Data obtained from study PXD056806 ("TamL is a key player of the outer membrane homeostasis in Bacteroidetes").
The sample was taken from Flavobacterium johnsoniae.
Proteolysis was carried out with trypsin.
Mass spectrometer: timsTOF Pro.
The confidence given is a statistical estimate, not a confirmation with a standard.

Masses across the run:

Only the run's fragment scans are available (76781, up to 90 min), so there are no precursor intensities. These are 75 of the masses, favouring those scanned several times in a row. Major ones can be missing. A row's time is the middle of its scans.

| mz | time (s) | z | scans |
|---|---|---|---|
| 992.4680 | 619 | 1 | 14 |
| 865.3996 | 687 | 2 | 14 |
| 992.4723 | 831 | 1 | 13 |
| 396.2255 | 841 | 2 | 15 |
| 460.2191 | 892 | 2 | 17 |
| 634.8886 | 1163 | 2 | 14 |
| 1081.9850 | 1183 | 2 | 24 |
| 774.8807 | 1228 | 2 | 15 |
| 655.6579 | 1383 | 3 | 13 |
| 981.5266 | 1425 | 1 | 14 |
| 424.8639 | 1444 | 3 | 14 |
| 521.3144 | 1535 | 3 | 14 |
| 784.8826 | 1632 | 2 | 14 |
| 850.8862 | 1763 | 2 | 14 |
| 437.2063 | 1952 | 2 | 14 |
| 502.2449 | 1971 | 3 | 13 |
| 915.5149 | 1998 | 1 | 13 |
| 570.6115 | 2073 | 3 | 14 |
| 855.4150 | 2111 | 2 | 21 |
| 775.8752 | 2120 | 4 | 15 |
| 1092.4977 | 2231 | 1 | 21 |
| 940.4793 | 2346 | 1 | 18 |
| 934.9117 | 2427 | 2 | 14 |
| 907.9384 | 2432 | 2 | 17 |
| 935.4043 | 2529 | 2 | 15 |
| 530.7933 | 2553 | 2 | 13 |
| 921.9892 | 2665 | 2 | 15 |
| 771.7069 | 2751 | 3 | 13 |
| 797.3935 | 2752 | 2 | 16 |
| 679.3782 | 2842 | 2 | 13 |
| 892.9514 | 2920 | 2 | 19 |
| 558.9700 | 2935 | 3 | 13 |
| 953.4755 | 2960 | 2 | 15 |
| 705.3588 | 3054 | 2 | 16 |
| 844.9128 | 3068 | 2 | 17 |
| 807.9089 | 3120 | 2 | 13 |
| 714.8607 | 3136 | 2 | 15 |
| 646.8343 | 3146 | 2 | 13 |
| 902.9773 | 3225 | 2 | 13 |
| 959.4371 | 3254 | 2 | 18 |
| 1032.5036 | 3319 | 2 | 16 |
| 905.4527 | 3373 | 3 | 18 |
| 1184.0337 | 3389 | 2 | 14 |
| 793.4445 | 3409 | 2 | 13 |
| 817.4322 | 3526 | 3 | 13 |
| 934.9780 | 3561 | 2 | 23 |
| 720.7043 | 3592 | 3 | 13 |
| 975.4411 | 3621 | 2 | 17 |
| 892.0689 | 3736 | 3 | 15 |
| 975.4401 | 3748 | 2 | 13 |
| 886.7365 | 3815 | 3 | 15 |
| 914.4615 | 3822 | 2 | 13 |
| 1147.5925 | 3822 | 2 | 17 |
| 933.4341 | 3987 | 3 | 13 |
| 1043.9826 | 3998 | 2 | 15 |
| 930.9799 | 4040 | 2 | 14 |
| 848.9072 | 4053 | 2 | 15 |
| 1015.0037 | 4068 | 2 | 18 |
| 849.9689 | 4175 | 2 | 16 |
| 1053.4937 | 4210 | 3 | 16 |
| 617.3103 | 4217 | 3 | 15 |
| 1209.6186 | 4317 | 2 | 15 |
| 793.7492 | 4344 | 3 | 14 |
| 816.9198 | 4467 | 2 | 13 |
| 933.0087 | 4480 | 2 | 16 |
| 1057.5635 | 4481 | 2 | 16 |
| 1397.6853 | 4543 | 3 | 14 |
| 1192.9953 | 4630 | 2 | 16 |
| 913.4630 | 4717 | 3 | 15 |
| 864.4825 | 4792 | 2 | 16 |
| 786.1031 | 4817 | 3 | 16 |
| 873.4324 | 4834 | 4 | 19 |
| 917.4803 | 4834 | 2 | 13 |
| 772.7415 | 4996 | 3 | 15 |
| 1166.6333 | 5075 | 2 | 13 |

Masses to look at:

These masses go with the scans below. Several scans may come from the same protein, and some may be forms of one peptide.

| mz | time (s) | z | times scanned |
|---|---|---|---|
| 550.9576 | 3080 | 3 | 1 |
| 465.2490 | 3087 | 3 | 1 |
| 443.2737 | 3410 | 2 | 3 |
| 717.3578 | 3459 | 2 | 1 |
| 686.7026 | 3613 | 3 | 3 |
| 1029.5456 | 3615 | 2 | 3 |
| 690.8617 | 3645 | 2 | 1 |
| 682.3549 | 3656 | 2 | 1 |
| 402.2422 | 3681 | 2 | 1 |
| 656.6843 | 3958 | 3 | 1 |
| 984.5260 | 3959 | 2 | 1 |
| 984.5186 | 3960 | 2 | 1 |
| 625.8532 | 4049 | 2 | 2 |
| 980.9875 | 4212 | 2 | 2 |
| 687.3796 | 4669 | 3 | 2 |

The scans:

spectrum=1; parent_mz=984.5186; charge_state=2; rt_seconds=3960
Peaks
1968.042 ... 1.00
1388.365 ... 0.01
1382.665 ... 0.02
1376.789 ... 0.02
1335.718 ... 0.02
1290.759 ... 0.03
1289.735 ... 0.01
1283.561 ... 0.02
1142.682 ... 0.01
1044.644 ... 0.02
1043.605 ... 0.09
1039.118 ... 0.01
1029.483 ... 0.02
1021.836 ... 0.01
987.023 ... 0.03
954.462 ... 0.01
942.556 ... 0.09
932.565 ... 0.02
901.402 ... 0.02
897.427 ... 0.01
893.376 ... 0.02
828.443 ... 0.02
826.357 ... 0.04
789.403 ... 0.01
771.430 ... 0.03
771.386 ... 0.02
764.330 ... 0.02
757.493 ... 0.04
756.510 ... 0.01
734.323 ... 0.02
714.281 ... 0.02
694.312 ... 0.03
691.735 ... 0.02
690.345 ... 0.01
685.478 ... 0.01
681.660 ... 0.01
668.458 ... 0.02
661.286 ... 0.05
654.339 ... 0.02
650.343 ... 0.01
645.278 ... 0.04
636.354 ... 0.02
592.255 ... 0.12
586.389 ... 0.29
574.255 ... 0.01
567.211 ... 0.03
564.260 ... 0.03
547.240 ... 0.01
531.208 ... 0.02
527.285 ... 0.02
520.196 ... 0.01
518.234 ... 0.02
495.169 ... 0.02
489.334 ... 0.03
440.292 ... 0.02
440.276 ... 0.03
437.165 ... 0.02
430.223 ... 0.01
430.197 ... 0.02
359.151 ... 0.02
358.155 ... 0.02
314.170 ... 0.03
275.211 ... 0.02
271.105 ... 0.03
Candidates, best first:
1) AEIDYSFVTGEAVPITKK: 99%
Protein: Copper-exporting ATPase (Fjoh_2536, A5FGV9)
Assigned peaks: [(275.21, "y2"), (314.17, "b3"), (489.33, "y4"), (564.26, "a5"), (574.26, "b5-H2O"), (586.39, "y5"), (592.26, "b5"), (661.29, "b6-H2O"), (756.51, "y7"), (826.36, "b7"), (942.56, "y9"), (1043.61, "y10"), (1142.68, "y11"), (1283.56, "b12"), (1289.74, "y12"), (1376.79, "y13"), (1382.67, "b13")]

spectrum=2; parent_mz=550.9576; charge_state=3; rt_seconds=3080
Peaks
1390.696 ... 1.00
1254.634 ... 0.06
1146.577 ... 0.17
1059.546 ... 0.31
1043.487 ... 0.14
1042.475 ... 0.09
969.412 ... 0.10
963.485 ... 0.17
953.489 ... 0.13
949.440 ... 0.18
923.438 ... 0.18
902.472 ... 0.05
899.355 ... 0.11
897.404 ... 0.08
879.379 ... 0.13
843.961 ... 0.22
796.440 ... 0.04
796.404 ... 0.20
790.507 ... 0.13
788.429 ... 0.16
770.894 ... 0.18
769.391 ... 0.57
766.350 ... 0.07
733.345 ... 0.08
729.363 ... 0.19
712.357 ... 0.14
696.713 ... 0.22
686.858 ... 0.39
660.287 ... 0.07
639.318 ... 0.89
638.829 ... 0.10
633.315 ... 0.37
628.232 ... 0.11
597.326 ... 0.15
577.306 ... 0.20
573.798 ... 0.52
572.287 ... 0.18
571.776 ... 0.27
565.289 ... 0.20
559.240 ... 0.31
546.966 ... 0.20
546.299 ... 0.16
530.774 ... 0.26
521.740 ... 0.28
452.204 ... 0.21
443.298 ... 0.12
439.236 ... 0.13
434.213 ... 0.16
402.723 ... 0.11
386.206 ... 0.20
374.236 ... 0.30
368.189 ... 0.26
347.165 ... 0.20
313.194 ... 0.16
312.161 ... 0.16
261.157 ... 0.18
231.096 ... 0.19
Candidates, best first:
1) IFLMSPLHHHYQK: 99%
Protein: Phospho-N-acetylmuramoyl-pentapeptide-transferase (mraY, A5FIY0)
Assigned peaks: [(261.16, "b2"), (565.29, "y9-NH3^2"), (573.80, "y9^2"), (639.32, "y10^2"), (686.86, "y11-H2O^2"), (712.36, "y5"), (769.39, "y12^2"), (1059.55, "y8"), (1146.58, "y9"), (1390.70, "y11")]

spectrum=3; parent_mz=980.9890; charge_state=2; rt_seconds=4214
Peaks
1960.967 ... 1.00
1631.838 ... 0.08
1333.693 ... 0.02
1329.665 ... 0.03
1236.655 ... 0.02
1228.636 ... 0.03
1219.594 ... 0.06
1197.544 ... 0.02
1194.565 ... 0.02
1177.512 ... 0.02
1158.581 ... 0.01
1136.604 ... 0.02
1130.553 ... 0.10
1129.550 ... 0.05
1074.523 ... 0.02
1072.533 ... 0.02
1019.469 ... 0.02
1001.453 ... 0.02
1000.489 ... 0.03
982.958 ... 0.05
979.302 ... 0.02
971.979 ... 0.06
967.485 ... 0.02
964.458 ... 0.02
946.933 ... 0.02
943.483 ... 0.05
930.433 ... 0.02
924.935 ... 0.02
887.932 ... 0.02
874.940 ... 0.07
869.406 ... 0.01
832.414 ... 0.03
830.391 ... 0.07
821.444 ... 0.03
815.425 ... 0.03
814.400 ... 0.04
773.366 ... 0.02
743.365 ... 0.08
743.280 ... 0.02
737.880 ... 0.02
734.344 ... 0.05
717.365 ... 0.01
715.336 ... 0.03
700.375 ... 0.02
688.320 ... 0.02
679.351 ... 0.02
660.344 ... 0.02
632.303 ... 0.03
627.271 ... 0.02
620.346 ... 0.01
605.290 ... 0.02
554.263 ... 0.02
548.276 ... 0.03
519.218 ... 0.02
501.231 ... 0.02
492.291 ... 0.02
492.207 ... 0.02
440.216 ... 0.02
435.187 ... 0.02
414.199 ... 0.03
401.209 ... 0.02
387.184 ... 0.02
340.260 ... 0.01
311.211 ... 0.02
Candidates, best first:
1) LGQDAFTVGEISPENIDR: 90%
Protein: Ppx/GppA phosphatase (SAMN05444388_1023, A0A1M6XVZ3)
Assigned peaks: [(414.20, "b4"), (435.19, "DAFT internal"), (632.30, "b6"), (715.34, "b7-H2O"), (743.37, "y6"), (814.40, "b8-H2O"), (830.39, "y7"), (832.41, "b8"), (943.48, "y8"), (971.98, "parent-H2O^2"), (1000.49, "b10-H2O"), (1001.45, "b10-NH3"), (1072.53, "y9"), (1129.55, "y10"), (1228.64, "y11"), (1329.67, "y12"), (1960.97, "parent")]

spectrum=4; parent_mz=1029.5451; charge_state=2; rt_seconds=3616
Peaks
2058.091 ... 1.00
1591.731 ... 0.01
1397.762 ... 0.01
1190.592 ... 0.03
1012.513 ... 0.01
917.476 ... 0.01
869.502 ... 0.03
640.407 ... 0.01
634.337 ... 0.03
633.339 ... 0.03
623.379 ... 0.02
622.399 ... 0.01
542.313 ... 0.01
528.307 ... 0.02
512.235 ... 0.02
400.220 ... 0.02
Candidates, best first:
1) LLISNVVEQDGKEPQFNK: 60%
2) another sequence or form: 40%
Protein: Ppx/GppA phosphatase (SAMN05444388_1023, A0A1M6XVZ3), if the peptide is right
Assigned peaks: [(622.40, "b6-H2O"), (623.38, "b6-NH3"), (633.34, "y5"), (640.41, "b6"), (1190.59, "y10"), (2058.09, "parent")]

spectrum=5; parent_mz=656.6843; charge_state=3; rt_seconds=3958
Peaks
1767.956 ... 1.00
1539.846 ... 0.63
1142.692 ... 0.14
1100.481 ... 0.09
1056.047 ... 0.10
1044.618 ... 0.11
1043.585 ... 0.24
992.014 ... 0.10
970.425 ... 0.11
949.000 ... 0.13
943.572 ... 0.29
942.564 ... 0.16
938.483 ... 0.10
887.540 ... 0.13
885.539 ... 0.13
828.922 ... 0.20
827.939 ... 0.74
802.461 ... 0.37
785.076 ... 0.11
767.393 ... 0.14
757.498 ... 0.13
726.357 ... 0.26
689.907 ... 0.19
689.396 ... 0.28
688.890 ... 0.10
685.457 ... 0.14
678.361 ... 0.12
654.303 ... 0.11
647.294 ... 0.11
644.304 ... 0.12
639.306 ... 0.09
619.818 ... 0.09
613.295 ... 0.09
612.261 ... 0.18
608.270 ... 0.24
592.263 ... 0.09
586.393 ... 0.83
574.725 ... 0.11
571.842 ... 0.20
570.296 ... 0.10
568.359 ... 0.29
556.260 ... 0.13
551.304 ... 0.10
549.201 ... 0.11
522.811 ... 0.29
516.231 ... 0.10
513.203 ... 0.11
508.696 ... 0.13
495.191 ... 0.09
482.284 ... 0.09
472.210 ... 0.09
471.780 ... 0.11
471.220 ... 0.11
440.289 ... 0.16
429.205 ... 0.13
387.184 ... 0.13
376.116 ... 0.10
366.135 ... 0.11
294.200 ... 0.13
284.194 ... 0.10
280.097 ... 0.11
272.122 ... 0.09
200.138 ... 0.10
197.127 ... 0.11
Same neutral mass as scan 1, at another charge and at about the same time. The peaks in common include that scan's b5, y5, y9 and y11.
Candidates, best first:
1) AEIDYSFVTGEAVPITKK: 99%
Protein: Copper-exporting ATPase (Fjoh_2536, A5FGV9)
Assigned peaks: [(429.21, "b4"), (440.29, "PITK internal"), (471.78, "y9^2"), (513.20, "DYSF internal"), (571.84, "y11^2"), (586.39, "y5"), (592.26, "b5"), (685.46, "y6"), (688.89, "y13^2"), (827.94, "y15^2"), (885.54, "y8"), (942.56, "y9"), (949.00, "y17^2"), (1142.69, "y11"), (1539.85, "y14"), (1767.96, "y16")]

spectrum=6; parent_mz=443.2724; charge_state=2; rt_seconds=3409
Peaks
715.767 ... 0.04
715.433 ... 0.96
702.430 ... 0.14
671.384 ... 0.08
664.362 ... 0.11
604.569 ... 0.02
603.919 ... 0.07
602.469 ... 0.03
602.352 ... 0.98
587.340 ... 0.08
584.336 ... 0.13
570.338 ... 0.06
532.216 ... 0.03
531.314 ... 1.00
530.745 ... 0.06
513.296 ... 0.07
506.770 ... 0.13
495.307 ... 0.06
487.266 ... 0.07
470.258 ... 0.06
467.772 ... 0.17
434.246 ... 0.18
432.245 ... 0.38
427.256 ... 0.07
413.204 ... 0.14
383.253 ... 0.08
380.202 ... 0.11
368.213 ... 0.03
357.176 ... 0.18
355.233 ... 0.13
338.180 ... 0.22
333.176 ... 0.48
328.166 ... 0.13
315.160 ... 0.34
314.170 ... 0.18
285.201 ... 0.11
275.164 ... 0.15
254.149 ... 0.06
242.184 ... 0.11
Candidates, best first:
1) GILAVVEGK: 99%
Protein: Copper-exporting ATPase (Fjoh_2536, A5FGV9)
Assigned peaks: [(333.18, "y3"), (355.23, "b4"), (432.25, "y4"), (531.31, "y5"), (584.34, "y6-H2O"), (602.35, "y6"), (715.43, "y7")]

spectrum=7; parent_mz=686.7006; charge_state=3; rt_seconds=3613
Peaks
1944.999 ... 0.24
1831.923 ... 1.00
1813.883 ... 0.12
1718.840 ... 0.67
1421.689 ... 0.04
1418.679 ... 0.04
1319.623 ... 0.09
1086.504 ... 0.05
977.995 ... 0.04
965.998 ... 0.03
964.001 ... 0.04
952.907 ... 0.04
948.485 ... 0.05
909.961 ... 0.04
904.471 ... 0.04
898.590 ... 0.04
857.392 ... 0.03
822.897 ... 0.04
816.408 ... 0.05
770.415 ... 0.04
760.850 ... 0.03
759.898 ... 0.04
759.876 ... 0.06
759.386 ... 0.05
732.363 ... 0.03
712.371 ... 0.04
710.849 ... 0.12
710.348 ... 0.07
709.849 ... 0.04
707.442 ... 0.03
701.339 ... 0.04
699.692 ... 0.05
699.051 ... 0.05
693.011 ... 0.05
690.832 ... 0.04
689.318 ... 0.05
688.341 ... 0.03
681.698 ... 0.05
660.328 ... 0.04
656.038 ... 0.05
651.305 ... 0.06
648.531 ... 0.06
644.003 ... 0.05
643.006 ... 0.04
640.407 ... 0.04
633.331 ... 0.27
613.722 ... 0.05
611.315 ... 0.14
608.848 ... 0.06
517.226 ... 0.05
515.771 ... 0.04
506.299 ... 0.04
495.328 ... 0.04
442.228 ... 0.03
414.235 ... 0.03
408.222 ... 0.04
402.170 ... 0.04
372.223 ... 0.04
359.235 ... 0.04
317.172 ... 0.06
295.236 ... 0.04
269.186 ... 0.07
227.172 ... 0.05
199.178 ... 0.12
Candidates, best first:
1) LLISNVVEQDGKEPQFNK: 99%
Protein: Ppx/GppA phosphatase (SAMN05444388_1023, A0A1M6XVZ3)
Assigned peaks: [(199.18, "a2"), (227.17, "b2"), (317.17, "y5^2"), (408.22, "y3"), (414.24, "ISNV internal"), (442.23, "NVVE internal"), (611.32, "y16^3"), (633.33, "y5"), (640.41, "b6"), (651.31, "y11-H2O^2"), (660.33, "y11^2"), (701.34, "y12-NH3^2"), (709.85, "y12^2"), (710.35, "y12^2 iso1"), (759.39, "y13^2"), (816.41, "y14^2"), (964.00, "y17-H2O^2"), (1319.62, "y11"), (1418.68, "y12"), (1718.84, "y15"), (1813.88, "y16-H2O"), (1831.92, "y16"), (1945.00, "y17")]

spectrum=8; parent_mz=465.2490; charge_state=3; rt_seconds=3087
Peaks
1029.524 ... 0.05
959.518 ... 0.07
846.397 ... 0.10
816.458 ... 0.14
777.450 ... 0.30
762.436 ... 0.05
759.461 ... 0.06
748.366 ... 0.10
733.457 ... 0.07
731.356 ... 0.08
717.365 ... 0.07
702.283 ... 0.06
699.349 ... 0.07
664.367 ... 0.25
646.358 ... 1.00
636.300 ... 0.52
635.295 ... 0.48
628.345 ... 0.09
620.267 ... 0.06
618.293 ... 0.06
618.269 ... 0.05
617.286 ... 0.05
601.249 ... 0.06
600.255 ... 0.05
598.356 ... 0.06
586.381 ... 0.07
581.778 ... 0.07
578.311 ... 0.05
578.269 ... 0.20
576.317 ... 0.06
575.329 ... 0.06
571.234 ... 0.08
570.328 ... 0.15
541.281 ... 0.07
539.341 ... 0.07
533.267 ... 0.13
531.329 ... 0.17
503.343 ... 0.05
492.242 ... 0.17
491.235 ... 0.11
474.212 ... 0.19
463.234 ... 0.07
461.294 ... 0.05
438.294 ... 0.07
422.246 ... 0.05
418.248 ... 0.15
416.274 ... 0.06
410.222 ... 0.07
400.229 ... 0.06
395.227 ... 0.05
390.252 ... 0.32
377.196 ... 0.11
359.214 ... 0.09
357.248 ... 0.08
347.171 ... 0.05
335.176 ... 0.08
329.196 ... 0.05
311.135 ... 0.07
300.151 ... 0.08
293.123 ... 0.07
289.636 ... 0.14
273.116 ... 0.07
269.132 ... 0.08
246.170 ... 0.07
Candidates, best first:
1) KFAAIDIGSNAMR: 99%
Protein: Ppx/GppA phosphatase (SAMN05444388_1023, A0A1M6XVZ3)
Assigned peaks: [(289.64, "y5^2"), (329.20, "b3-H2O"), (377.20, "y3"), (390.25, "a4"), (400.23, "b4-H2O"), (418.25, "b4"), (474.21, "y4-NH3"), (491.24, "y4"), (531.33, "b5"), (578.27, "y5"), (617.29, "y6-H2O"), (618.27, "y6-NH3"), (628.35, "b6-H2O"), (635.30, "y6"), (646.36, "b6"), (731.36, "y7-NH3"), (748.37, "y7"), (816.46, "b8"), (1029.52, "y10-H2O")]

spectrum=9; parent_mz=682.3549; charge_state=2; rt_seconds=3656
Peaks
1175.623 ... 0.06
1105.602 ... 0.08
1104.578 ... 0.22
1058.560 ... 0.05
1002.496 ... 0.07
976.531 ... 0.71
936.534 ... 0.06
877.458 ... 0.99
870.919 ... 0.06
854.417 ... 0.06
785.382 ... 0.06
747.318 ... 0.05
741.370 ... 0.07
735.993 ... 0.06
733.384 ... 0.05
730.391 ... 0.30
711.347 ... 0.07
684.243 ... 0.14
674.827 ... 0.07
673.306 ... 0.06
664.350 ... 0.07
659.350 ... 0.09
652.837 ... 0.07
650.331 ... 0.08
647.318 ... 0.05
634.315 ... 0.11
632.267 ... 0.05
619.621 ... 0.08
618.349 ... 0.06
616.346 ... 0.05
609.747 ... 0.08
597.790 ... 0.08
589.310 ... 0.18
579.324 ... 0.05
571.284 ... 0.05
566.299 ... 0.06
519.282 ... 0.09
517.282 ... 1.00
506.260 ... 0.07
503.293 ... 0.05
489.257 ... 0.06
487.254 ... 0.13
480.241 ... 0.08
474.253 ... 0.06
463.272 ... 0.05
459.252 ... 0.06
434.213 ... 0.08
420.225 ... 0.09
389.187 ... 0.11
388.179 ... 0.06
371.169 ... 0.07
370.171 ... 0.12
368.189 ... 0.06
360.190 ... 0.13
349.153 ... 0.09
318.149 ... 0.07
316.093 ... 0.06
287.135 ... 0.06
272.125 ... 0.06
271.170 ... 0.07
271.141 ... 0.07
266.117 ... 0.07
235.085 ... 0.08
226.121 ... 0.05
Candidates, best first:
1) TSAGAVFNVPIC(cam)K: 99%
Protein: 23S rRNA (Guanosine2251-2'-O)-methyltransferase (SAMN05444388_103396, A0A1M5LAI9)
Assigned peaks: [(287.14, "SAGA internal"), (360.19, "a5"), (370.17, "b5-H2O"), (388.18, "b5"), (420.23, "y3"), (459.25, "a6"), (487.25, "b6"), (517.28, "y4"), (616.35, "y5"), (634.32, "b7"), (730.39, "y6"), (877.46, "y7"), (976.53, "y8"), (1104.58, "y10"), (1175.62, "y11")]

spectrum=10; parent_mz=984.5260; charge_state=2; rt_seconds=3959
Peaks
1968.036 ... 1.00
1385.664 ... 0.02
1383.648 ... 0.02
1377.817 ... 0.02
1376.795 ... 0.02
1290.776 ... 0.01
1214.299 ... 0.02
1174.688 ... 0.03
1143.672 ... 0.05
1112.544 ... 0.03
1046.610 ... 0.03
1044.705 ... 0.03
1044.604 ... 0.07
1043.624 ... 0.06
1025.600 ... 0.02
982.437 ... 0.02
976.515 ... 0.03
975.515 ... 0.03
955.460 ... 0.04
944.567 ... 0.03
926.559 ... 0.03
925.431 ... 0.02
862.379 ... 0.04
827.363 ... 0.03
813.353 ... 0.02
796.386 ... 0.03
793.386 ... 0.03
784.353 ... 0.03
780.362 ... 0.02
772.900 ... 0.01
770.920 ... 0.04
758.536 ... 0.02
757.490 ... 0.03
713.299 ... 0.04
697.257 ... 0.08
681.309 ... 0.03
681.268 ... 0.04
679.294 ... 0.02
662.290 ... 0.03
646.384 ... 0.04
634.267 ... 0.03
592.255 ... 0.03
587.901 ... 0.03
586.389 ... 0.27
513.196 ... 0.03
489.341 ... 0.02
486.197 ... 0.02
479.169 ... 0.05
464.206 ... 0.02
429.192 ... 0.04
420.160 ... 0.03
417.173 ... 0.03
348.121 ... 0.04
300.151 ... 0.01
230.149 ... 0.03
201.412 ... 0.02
The same precursor as scan 1 and at about the same time. The peaks in common include scan 1's b5, y4, y5, y10 and y13.
Candidates, best first:
1) AEIDYSFVTGEAVPITKK: 90%
Protein: Copper-exporting ATPase (Fjoh_2536, A5FGV9)
Assigned peaks: [(429.19, "b4"), (489.34, "y4"), (586.39, "y5"), (592.26, "b5"), (679.29, "b6"), (925.43, "b8"), (975.52, "parent-H2O^2"), (1025.60, "y10-H2O"), (1043.62, "y10"), (1376.80, "y13"), (1968.04, "parent")]

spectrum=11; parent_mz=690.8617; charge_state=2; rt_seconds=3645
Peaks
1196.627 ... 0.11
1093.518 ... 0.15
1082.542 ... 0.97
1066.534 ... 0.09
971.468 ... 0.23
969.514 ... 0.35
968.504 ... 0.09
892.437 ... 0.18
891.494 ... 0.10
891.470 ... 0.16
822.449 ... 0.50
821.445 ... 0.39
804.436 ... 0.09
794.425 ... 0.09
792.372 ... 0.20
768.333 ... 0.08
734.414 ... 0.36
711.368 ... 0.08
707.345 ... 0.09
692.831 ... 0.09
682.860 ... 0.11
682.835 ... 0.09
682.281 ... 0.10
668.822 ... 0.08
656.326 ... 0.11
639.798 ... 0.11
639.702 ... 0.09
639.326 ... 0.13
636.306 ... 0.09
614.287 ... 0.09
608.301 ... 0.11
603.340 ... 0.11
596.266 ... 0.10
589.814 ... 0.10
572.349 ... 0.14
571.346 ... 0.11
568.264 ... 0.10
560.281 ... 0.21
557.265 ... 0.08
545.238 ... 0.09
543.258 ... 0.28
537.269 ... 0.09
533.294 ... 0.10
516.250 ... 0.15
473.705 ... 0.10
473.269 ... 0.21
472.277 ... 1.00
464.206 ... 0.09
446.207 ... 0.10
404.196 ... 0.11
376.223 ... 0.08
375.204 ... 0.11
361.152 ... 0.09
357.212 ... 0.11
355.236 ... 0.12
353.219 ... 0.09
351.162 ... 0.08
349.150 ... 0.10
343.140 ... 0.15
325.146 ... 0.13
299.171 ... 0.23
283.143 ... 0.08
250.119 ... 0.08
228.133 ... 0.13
Candidates, best first:
1) ANINFSYVPVEK: 99%
Protein: 23S rRNA (Guanosine2251-2'-O)-methyltransferase (SAMN05444388_103396, A0A1M5LAI9)
Assigned peaks: [(228.13, "NI internal"), (299.17, "b3"), (349.15, "NFS internal"), (357.21, "y3-H2O"), (375.20, "INF internal"), (472.28, "y4"), (543.26, "b5-NH3"), (560.28, "b5"), (571.35, "y5"), (589.81, "y10-NH3^2"), (734.41, "y6"), (792.37, "b7-H2O"), (821.45, "y7"), (892.44, "b8-NH3"), (968.50, "y8"), (1082.54, "y9")]

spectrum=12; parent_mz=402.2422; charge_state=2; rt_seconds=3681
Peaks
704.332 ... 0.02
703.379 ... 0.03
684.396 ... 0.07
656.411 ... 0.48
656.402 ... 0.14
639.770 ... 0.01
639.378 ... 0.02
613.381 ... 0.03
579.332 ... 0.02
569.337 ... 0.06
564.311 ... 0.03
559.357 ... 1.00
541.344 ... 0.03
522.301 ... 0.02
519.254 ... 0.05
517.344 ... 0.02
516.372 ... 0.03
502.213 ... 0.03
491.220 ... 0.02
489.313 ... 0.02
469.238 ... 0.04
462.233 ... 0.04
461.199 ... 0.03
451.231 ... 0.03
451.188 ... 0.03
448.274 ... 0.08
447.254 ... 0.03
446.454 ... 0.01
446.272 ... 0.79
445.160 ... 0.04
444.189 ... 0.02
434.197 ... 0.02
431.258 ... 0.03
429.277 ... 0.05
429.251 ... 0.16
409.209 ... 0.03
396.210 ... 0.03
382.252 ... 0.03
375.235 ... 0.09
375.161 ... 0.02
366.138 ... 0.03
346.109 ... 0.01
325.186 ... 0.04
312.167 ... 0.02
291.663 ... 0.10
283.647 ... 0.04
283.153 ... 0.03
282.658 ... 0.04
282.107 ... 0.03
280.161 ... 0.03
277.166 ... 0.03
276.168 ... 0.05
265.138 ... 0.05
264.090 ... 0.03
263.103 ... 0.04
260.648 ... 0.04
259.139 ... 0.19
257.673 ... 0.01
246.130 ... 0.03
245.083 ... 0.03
Candidates, best first:
1) FPIAVTR: 99%
Protein: Copper-exporting ATPase (Fjoh_2536, A5FGV9)
Assigned peaks: [(259.14, "y2-NH3"), (276.17, "y2"), (375.24, "y3"), (429.25, "b4"), (446.27, "y4"), (541.34, "y5-H2O"), (559.36, "y5"), (639.38, "y6-NH3"), (656.41, "y6")]

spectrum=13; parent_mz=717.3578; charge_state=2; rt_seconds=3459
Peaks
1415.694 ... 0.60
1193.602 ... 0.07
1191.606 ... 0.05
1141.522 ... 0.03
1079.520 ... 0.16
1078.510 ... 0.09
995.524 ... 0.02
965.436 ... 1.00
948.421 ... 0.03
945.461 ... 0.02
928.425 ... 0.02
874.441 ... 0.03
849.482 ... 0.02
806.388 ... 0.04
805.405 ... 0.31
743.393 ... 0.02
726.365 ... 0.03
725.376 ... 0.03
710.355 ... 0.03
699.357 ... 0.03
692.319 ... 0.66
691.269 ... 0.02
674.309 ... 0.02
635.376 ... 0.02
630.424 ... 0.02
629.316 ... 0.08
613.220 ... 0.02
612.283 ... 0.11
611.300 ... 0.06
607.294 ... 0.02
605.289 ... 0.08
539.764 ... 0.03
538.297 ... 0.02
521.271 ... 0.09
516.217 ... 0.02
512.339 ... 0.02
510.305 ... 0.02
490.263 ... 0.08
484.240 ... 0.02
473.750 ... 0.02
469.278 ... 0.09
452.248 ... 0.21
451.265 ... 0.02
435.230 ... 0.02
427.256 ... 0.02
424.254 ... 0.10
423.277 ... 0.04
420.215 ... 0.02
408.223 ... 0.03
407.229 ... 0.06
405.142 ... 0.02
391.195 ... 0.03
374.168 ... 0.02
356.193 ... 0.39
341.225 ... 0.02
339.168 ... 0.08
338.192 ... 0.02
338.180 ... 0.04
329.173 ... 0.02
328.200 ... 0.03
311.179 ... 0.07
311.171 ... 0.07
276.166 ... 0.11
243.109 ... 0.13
Candidates, best first:
1) QNLIC(cam)ISDVDTR: 99%
Protein: Carbamoyl phosphate synthase small chain (carA, A0A1M5L6Y3)
Assigned peaks: [(243.11, "b2"), (276.17, "y2"), (328.20, "a3"), (338.18, "b3-H2O"), (339.17, "b3-NH3"), (356.19, "b3"), (374.17, "y3-NH3"), (391.20, "y3"), (451.27, "b4-H2O"), (452.25, "b4-NH3"), (469.28, "b4"), (490.26, "y4"), (539.76, "y9^2"), (605.29, "y5"), (611.30, "b5-H2O"), (612.28, "b5-NH3"), (674.31, "y6-H2O"), (692.32, "y6"), (805.41, "y7"), (965.44, "y8"), (1141.52, "b10-NH3"), (1191.61, "y10")]

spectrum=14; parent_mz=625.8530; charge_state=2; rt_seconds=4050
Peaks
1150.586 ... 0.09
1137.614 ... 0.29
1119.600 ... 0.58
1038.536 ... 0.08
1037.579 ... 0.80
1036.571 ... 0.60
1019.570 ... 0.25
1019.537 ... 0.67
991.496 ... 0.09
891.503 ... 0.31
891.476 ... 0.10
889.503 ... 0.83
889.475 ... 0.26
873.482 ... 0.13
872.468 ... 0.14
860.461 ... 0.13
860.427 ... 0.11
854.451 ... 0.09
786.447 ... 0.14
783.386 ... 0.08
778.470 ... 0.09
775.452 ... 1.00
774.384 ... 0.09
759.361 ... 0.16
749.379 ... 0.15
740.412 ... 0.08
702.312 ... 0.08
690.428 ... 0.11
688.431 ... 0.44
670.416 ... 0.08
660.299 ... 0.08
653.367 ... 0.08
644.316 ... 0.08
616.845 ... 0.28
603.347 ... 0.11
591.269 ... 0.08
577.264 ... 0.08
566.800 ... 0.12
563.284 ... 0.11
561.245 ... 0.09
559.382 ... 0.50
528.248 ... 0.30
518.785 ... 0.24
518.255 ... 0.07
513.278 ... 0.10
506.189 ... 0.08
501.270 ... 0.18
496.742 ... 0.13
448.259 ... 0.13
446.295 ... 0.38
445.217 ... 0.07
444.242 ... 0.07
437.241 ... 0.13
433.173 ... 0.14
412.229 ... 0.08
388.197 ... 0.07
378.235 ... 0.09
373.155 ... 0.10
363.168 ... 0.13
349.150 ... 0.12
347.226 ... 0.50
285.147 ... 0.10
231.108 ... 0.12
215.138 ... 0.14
Candidates, best first:
1) ITFNSEIVSLK: 99%
Protein: Copper-exporting ATPase (Fjoh_2536, A5FGV9)
Assigned peaks: [(215.14, "b2"), (347.23, "y3"), (349.15, "FNS internal"), (363.17, "TFN internal"), (446.30, "y4"), (518.79, "y9^2"), (559.38, "y5"), (563.28, "b5"), (616.85, "parent-H2O^2"), (670.42, "y6-H2O"), (688.43, "y6"), (775.45, "y7"), (872.47, "y8-NH3"), (889.50, "y8"), (991.50, "b9"), (1019.54, "y9-NH3"), (1036.57, "y9"), (1119.60, "y10-H2O"), (1137.61, "y10")]

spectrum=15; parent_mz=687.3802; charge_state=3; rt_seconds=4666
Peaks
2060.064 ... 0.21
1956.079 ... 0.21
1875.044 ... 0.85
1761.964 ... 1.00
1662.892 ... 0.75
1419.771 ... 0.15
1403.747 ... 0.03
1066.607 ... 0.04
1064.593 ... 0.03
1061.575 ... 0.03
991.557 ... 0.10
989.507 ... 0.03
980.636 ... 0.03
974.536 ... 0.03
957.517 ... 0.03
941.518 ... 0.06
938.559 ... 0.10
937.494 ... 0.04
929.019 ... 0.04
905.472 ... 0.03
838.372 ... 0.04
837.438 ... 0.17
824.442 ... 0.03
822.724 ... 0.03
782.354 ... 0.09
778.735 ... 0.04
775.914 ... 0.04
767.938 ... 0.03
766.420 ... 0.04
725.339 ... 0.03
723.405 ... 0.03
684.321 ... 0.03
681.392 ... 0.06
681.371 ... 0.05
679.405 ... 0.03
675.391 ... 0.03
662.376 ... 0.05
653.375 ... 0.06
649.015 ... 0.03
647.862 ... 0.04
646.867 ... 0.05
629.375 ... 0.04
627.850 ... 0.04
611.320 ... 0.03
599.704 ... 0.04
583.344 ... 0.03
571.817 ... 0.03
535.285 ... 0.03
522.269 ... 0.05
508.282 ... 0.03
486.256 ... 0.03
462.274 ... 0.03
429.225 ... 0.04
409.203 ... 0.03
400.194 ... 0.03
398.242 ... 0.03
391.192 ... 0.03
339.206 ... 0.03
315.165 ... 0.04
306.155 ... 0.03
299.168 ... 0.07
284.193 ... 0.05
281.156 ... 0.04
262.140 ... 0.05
Candidates, best first:
1) NALVIEQLDKVDTIVFDK: 99%
Protein: Copper-exporting ATPase (Fjoh_2536, A5FGV9)
Assigned peaks: [(262.14, "y2"), (281.16, "b3-H2O"), (299.17, "b3"), (391.19, "y3-H2O"), (398.24, "b4"), (409.20, "y3"), (508.28, "y4"), (646.87, "y11^2"), (681.37, "parent-H2O^3"), (767.94, "b14-H2O^2"), (837.44, "y7"), (929.02, "y16-H2O^2"), (957.52, "b17^2"), (1064.59, "y9"), (1403.75, "y12-NH3"), (1662.89, "y14"), (1761.96, "y15"), (1875.04, "y16")]

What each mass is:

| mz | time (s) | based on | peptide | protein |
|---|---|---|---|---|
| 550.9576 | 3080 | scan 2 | IFLMSPLHHHYQK | mraY |
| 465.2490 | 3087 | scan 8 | KFAAIDIGSNAMR | Ppx/GppA phosphatase (A0A1M6XVZ3) |
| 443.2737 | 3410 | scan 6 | GILAVVEGK | Copper-exporting ATPase (A5FGV9) |
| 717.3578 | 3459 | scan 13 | QNLIC(cam)ISDVDTR | carA |
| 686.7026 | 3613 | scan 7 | LLISNVVEQDGKEPQFNK | Ppx/GppA phosphatase (A0A1M6XVZ3) |
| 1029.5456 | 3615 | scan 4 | LLISNVVEQDGKEPQFNK (uncertain) | Ppx/GppA phosphatase (A0A1M6XVZ3), if the peptide is right |
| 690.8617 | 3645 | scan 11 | ANINFSYVPVEK | 23S rRNA (Guanosine2251-2'-O)-methyltransferase (A0A1M5LAI9) |
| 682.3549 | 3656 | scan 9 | TSAGAVFNVPIC(cam)K | 23S rRNA (Guanosine2251-2'-O)-methyltransferase (A0A1M5LAI9) |
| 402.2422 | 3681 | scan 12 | FPIAVTR | Copper-exporting ATPase (A5FGV9) |
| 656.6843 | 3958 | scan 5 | AEIDYSFVTGEAVPITKK | Copper-exporting ATPase (A5FGV9) |
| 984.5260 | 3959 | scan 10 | AEIDYSFVTGEAVPITKK | Copper-exporting ATPase (A5FGV9) |
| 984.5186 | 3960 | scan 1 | AEIDYSFVTGEAVPITKK | Copper-exporting ATPase (A5FGV9) |
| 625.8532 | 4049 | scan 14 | ITFNSEIVSLK | Copper-exporting ATPase (A5FGV9) |
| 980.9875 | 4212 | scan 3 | LGQDAFTVGEISPENIDR | Ppx/GppA phosphatase (A0A1M6XVZ3) |
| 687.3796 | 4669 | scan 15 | NALVIEQLDKVDTIVFDK | Copper-exporting ATPase (A5FGV9) |

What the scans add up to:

- Scans 1, 5, 6, 10, 12, 14 and 15: 5 peptides of Copper-exporting ATPase (Fjoh_2536, A5FGV9). These scans cover residues 127-137, 301-307, 347-364, 484-501 and 565-573 of its 795 residues.
- Scans 3, 7 and 8: 3 peptides of Ppx/GppA phosphatase (SAMN05444388_1023, A0A1M6XVZ3). These scans cover residues 6-36 and 46-63 of its 296 residues. Scan 4 may belong here too.
- Scans 9 and 11: 2 peptides of 23S rRNA (Guanosine2251-2'-O)-methyltransferase (SAMN05444388_103396, A0A1M5LAI9). These scans cover residues 60-71 and 155-167 of its 257 residues.